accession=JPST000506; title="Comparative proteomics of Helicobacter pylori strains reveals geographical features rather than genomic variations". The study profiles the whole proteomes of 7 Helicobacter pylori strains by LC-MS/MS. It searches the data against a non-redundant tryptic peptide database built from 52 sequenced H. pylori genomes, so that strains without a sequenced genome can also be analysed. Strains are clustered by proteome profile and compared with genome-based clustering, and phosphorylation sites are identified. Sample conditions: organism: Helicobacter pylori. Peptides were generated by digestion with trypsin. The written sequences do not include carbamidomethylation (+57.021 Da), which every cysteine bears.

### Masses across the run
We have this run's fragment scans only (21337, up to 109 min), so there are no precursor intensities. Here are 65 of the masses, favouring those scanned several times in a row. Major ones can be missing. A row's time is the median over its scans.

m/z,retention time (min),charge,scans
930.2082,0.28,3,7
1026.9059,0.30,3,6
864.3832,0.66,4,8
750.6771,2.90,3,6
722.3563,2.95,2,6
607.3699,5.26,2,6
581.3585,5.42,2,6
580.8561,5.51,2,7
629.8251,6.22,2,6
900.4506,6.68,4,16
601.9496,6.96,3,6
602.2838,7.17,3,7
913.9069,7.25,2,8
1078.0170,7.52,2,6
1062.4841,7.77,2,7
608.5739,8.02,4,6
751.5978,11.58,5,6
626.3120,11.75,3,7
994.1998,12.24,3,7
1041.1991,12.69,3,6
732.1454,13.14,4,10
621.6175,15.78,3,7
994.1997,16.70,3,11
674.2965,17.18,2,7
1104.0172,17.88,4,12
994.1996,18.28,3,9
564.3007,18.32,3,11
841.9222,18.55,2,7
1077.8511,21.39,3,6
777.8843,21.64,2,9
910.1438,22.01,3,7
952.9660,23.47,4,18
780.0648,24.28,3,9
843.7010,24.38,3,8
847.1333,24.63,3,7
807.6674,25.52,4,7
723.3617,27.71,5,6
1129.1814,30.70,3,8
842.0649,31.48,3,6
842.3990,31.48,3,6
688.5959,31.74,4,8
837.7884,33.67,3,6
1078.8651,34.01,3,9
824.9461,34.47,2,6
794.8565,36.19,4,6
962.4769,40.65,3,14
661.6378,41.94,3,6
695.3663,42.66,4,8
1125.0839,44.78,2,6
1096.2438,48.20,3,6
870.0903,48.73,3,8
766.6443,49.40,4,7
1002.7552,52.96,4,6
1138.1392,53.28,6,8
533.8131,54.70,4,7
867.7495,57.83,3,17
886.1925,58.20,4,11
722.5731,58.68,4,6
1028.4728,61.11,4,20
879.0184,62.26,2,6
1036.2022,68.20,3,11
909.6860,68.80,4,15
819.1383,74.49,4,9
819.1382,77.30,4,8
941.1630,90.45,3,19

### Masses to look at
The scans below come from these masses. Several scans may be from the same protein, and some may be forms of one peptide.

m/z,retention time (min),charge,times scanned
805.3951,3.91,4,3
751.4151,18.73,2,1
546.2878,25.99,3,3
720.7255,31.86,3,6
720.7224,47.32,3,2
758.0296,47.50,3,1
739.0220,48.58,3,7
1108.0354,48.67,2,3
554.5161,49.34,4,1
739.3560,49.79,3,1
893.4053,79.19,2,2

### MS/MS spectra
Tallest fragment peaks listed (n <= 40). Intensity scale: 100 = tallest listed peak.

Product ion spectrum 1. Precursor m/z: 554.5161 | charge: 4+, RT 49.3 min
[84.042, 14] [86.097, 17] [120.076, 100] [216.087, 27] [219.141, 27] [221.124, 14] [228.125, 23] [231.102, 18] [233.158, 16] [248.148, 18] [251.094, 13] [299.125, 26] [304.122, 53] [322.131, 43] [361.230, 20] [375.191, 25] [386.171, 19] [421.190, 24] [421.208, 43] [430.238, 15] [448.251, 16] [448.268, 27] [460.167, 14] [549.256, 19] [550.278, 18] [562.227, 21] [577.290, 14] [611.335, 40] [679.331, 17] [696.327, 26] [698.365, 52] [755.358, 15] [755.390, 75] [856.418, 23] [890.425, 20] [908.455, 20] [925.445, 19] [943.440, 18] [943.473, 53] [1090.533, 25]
Fragment matches: 448.268 is y4, 611.335 is y5, 698.365 is y6, 755.390 is y7, 856.418 is y8, 943.473 is y9, 1090.533 is y10, 322.131 is b3, 421.208 is b4, 549.256 is b5, 696.327 is b6, 925.445 is y9-H2O, 304.122 is b3-H2O, 550.278 is p-NH3^4, 84.042 is imm. Q-NH3, 86.097 is imm. L/I
Best hit: SSFVQFLTNTFSTGSYSLTK, 0.90
Protein: a variant or close relative of Cag pathogenicity island protein (cagA, Q9RF16)

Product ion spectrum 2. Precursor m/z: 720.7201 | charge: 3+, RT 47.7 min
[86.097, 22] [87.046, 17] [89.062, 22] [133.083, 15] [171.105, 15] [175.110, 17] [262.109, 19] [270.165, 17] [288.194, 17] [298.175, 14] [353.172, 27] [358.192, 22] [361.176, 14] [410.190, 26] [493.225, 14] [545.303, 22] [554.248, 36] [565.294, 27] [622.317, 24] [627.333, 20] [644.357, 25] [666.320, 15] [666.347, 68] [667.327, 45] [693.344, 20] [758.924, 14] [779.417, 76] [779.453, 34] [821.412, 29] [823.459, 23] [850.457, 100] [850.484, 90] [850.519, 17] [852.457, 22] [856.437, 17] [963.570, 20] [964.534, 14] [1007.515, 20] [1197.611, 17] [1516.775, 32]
Fragment matches: 666.347 is y5, 779.453 is y6, 850.484 is y7, 963.570 is y8, 758.924 is y13^2, 1197.611 is b11, 644.357 is y11-NH3^2, 86.097 is imm. L/I
Best hit: VAVFNLPDLNNLAITNYIR, 0.60 / VAVFDLPNLNNLAITNYIR, 0.05
More than one peptide fits the precursor and some of the fragments.
Protein: Cag pathogenicity island protein (cagA, Q9RF16) (or a close relative), if the peptide is right

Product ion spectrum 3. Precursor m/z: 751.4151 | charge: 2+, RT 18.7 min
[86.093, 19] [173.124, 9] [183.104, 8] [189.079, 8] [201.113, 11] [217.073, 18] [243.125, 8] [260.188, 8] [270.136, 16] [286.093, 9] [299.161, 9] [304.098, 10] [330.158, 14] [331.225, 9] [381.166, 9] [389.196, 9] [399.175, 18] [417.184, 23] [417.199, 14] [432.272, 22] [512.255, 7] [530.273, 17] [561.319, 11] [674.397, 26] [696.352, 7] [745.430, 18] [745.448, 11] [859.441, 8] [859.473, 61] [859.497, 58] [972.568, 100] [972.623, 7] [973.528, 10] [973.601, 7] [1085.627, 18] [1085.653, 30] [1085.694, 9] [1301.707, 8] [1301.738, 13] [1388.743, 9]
Fragment matches: 561.319 is y5, 674.397 is y6, 745.448 is y7, 859.497 is y8, 972.568 is y9, 1085.653 is y10, 1301.738 is y12, 1388.743 is y13, 417.199 is b4, 530.273 is b5
Best hit: LSSEILNALETALK, 0.99
Protein: Hydrogenase biosynthesis protein HydD (hydD, A0A0J8H6N2)

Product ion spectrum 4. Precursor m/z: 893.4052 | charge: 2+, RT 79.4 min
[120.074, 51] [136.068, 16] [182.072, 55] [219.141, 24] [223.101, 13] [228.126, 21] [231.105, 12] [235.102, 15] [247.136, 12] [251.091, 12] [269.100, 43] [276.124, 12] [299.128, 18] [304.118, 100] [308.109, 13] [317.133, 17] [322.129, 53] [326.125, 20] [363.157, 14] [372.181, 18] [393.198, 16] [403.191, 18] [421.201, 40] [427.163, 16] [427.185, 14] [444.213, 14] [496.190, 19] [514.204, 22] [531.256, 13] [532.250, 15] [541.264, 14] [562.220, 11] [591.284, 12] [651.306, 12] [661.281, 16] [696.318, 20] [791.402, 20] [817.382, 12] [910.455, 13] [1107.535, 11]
Against scan 1, this peptide measures about 429.24 Da lighter. Recurring here: scan 1's b4. Shifted by that mass: scan 1's y8 to 427.185 (y4 here), y10 to 661.281 (y6 here).
Fragment matches: 427.185 is y4, 661.281 is y6, 421.201 is b4, 910.455 is b8, 403.191 is b4-H2O, 531.256 is b5-H2O, 532.250 is b5-NH3, 791.402 is b7-H2O, 1107.535 is b10-H2O
Best hit: SSFVQFLTNTFSTGSY, 0.75
Protein: Cag pathogenicity island protein (cagA, Q9RF16), if the peptide is right

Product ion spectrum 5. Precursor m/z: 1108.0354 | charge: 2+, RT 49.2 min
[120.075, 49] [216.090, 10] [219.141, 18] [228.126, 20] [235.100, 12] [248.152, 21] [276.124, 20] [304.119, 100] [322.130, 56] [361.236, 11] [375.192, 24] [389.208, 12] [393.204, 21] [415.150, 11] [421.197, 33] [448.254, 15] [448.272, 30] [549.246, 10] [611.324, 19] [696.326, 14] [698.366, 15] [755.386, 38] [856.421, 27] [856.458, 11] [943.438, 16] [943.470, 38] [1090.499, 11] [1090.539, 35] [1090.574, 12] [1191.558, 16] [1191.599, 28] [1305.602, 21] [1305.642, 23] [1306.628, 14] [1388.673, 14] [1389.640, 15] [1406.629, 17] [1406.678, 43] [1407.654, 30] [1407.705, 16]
The same neutral mass as scan 1, at another charge and at about the same time. The peaks in common include scan 1's b6, y4, y6, y7, y9 and y10.
Fragment matches: 448.272 is y4, 698.366 is y6, 755.386 is y7, 943.470 is y9, 1090.539 is y10, 1191.599 is y11, 1305.642 is y12, 1406.678 is y13, 696.326 is b6, 1388.673 is y13-H2O, 1389.640 is y13-NH3
Best hit: SSFVQFLTNTFSTGSYSLTK, 0.90
Protein: a variant or close relative of Cag pathogenicity island protein (cagA, Q9RF16)

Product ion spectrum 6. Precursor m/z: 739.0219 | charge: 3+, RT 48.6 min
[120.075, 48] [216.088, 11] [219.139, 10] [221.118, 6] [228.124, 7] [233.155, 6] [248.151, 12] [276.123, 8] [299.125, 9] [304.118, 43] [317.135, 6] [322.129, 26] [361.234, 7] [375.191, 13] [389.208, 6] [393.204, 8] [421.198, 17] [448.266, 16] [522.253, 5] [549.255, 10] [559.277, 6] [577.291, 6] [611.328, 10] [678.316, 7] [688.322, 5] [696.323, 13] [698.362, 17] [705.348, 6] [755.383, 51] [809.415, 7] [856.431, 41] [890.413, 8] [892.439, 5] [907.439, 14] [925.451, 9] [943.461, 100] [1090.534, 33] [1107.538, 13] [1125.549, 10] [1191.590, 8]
The same neutral mass as scan 1, at another charge. Recurring here: that scan's b6, y4, y5, y6, y7, y8, y9 and y10.
Fragment matches: 361.234 is y3, 448.266 is y4, 611.328 is y5, 698.362 is y6, 755.383 is y7, 856.431 is y8, 943.461 is y9, 1090.534 is y10, 1191.590 is y11, 421.198 is b4, 549.255 is b5, 696.323 is b6, 809.415 is b7, 1125.549 is b10, 925.451 is y9-H2O, 678.316 is b6-H2O, 892.439 is b8-H2O, 1107.538 is b10-H2O
Best hit: SSFVQFLTNTFSTGSYSLTK, 0.90
Protein: a variant or close relative of Cag pathogenicity island protein (cagA, Q9RF16)

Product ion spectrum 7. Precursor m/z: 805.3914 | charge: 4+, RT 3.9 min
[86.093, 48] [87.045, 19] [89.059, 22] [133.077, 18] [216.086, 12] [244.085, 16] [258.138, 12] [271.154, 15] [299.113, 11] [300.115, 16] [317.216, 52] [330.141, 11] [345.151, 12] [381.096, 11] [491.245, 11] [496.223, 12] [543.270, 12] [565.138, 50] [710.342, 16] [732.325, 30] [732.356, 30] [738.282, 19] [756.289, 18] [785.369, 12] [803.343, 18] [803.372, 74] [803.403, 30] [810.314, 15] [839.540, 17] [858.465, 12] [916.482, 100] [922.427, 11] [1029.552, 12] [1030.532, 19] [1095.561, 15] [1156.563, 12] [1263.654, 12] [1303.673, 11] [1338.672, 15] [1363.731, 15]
Fragment matches: 317.216 is y3, 732.356 is y7, 803.403 is y8, 916.482 is y9, 1029.552 is y10, 543.270 is y5-H2O, 785.369 is y8-H2O, 1263.654 is b25-H2O^2
Best hit: DQQGNNVATLINAHLNNDSGLIIAGNEDGIK, 0.60
Protein: a variant or close relative of Cag pathogenicity island protein (cagA, Q9RF16), if the peptide is right

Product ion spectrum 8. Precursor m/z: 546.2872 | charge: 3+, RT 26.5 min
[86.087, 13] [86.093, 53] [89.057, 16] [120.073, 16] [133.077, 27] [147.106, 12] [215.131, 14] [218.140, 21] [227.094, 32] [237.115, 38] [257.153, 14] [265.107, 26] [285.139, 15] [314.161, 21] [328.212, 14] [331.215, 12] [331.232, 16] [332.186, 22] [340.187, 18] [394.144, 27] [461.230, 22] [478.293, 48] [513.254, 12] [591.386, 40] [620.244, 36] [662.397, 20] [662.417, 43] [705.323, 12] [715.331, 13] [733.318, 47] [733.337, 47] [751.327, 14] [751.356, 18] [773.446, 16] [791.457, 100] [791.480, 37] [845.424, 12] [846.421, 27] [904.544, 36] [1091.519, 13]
Fragment matches: 331.232 is y3, 478.293 is y4, 591.386 is y5, 662.417 is y6, 791.457 is y7, 904.544 is y8, 620.244 is b5, 733.337 is b6, 846.421 is b7, 773.446 is y7-H2O, 715.331 is b6-H2O, 340.187 is int PEI, 86.093 is imm. L/I
Best hit: TYEPEILEALFIAK, 0.99
Protein: Pyridoxine 5'-phosphate synthase (pdxJ, A0A6F8EW83)

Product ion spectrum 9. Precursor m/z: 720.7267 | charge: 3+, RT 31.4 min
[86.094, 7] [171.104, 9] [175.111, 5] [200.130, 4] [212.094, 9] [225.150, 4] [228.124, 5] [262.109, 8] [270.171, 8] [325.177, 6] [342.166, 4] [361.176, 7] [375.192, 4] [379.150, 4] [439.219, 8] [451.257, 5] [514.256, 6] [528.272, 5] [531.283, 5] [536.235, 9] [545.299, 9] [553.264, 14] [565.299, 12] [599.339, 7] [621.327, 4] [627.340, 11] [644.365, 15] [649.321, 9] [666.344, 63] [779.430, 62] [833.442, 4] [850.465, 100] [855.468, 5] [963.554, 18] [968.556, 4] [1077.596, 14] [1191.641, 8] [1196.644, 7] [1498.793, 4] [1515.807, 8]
Fragment matches: 451.257 is y3, 565.299 is y4, 666.344 is y5, 779.430 is y6, 850.465 is y7, 963.554 is y8, 1077.596 is y9, 1191.641 is y10, 1515.807 is y13, 531.283 is b5, 644.365 is b6, 855.468 is b8, 968.556 is b9, 1196.644 is b11, 649.321 is y5-NH3, 833.442 is y7-NH3, 1498.793 is y13-NH3, 514.256 is b5-NH3, 627.340 is b6-NH3, 553.264 is int PNLNN, 86.094 is imm. L/I
Best hit: VAVFNLPNLNNLAITNYIR via the M+1 peak, 0.90
Protein: Cag pathogenicity island protein (cagA, Q9RF16)

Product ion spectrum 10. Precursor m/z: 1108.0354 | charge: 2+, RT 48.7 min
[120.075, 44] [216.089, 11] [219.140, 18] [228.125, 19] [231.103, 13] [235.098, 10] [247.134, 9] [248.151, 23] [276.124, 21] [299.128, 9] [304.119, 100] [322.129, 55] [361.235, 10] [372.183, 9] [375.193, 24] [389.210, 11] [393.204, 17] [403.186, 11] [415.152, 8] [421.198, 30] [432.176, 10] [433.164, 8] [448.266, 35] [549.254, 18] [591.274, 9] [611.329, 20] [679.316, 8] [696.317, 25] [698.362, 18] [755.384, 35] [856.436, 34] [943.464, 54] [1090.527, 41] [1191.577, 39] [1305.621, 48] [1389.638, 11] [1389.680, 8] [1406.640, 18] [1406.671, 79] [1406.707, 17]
The same precursor as scan 5. Shared peaks include scan 5's y4, y6, y7, y9, y10, y11, y12 and y13.
Fragment matches: 361.235 is y3, 448.266 is y4, 611.329 is y5, 698.362 is y6, 755.384 is y7, 856.436 is y8, 943.464 is y9, 1090.527 is y10, 1191.577 is y11, 1305.621 is y12, 1406.671 is y13, 421.198 is b4, 549.254 is b5, 696.317 is b6, 1389.638 is y13-NH3, 403.186 is b4-H2O
Best hit: SSFVQFLTNTFSTGSYSLTK, 0.90
Protein: a variant or close relative of Cag pathogenicity island protein (cagA, Q9RF16)

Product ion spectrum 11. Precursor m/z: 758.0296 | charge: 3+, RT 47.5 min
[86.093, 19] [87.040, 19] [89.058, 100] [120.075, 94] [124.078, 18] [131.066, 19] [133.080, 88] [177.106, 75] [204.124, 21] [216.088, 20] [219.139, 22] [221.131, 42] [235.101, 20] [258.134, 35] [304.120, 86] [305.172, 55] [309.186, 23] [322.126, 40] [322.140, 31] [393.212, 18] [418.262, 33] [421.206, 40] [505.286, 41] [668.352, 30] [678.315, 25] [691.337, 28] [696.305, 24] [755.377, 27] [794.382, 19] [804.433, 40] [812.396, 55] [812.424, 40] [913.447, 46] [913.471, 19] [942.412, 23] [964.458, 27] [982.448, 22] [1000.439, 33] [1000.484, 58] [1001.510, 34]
Fragment matches: 505.286 is y4, 668.352 is y5, 755.377 is y6, 812.396 is y7, 913.447 is y8, 1000.484 is y9, 322.140 is b3, 421.206 is b4, 131.066 is y2-NH3^2, 794.382 is y7-H2O, 982.448 is y9-H2O, 678.315 is b6-H2O, 393.212 is a4
Best hit: SSFVQFLTNTFSTGSYNLMK, 0.90
Protein: a variant or close relative of Cag pathogenicity island protein (cagA, Q9RF16)

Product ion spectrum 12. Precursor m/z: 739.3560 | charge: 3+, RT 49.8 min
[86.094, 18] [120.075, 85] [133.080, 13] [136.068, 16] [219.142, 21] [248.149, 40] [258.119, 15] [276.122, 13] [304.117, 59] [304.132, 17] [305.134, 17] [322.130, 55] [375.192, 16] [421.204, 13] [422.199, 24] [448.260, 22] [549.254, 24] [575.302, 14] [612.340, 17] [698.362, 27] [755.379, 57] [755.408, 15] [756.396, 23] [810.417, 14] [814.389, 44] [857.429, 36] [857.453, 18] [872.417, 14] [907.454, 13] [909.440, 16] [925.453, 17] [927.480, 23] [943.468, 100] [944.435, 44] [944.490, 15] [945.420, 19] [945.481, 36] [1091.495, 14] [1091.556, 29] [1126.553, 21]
Fragment matches: 698.362 is y6, 755.379 is y7, 943.468 is y9, 421.204 is b4, 925.453 is y9-H2O, 304.132 is b3-H2O, 86.094 is imm. L/I
Best hit: SSFVQFLTNTFSTGSYSLTK via the M+1 peak, 0.55 / SSFVQFLTN(+0.98)TFSTGSYSLTK, 0.05
Protein: a variant or close relative of Cag pathogenicity island protein (cagA, Q9RF16), if the peptide is right

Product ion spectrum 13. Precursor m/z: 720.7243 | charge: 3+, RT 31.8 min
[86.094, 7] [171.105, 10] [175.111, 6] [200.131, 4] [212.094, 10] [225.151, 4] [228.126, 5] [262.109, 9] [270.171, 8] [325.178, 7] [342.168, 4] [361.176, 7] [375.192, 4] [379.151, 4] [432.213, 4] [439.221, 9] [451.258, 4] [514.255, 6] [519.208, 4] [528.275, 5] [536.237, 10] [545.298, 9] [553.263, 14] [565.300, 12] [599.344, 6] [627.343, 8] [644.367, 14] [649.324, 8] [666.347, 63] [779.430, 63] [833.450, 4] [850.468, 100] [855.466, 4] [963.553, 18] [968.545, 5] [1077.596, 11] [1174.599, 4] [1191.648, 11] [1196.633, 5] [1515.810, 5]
Fragment matches: 451.258 is y3, 565.300 is y4, 666.347 is y5, 779.430 is y6, 850.468 is y7, 963.553 is y8, 1077.596 is y9, 1191.648 is y10, 1515.810 is y13, 644.367 is b6, 855.466 is b8, 968.545 is b9, 1196.633 is b11, 649.324 is y5-NH3, 833.450 is y7-NH3, 1174.599 is y10-NH3, 514.255 is b5-NH3, 627.343 is b6-NH3, 439.221 is int NLPN, 553.263 is int PNLNN, 86.094 is imm. L/I
Best hit: VAVFNLPNLNNLAITNYIR via the M+1 peak, 0.90
Protein: Cag pathogenicity island protein (cagA, Q9RF16)

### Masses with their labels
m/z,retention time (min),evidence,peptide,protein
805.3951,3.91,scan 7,DQQGNNVATLINAHLNNDSGLIIAGNEDGIK (uncertain),"a variant or close relative of cagA, if the peptide is right"
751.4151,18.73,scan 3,LSSEILNALETALK,hydD
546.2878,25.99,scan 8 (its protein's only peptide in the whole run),TYEPEILEALFIAK,pdxJ (rests on one peptide)
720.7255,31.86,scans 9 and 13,VAVFNLPNLNNLAITNYIR via the M+1 peak,cagA
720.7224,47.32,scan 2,VAVFNLPDLNNLAITNYIR (uncertain),"cagA (or a close relative), if the peptide is right"
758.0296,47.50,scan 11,SSFVQFLTNTFSTGSYNLMK,a variant or close relative of cagA
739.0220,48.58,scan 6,SSFVQFLTNTFSTGSYSLTK,a variant or close relative of cagA
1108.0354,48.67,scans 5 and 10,SSFVQFLTNTFSTGSYSLTK,a variant or close relative of cagA
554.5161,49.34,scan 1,SSFVQFLTNTFSTGSYSLTK,a variant or close relative of cagA
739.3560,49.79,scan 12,SSFVQFLTNTFSTGSYSLTK via the M+1 peak (uncertain),"a variant or close relative of cagA, if the peptide is right"
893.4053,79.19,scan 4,SSFVQFLTNTFSTGSY (uncertain),"cagA, if the peptide is right"

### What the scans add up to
- Scans 1, 5, 6, 9, 10, 11 and 13: 3 peptides of Cag pathogenicity island protein (cagA, Q9RF16) or of its close relatives. Scans 2, 4, 7 and 12 may belong here too.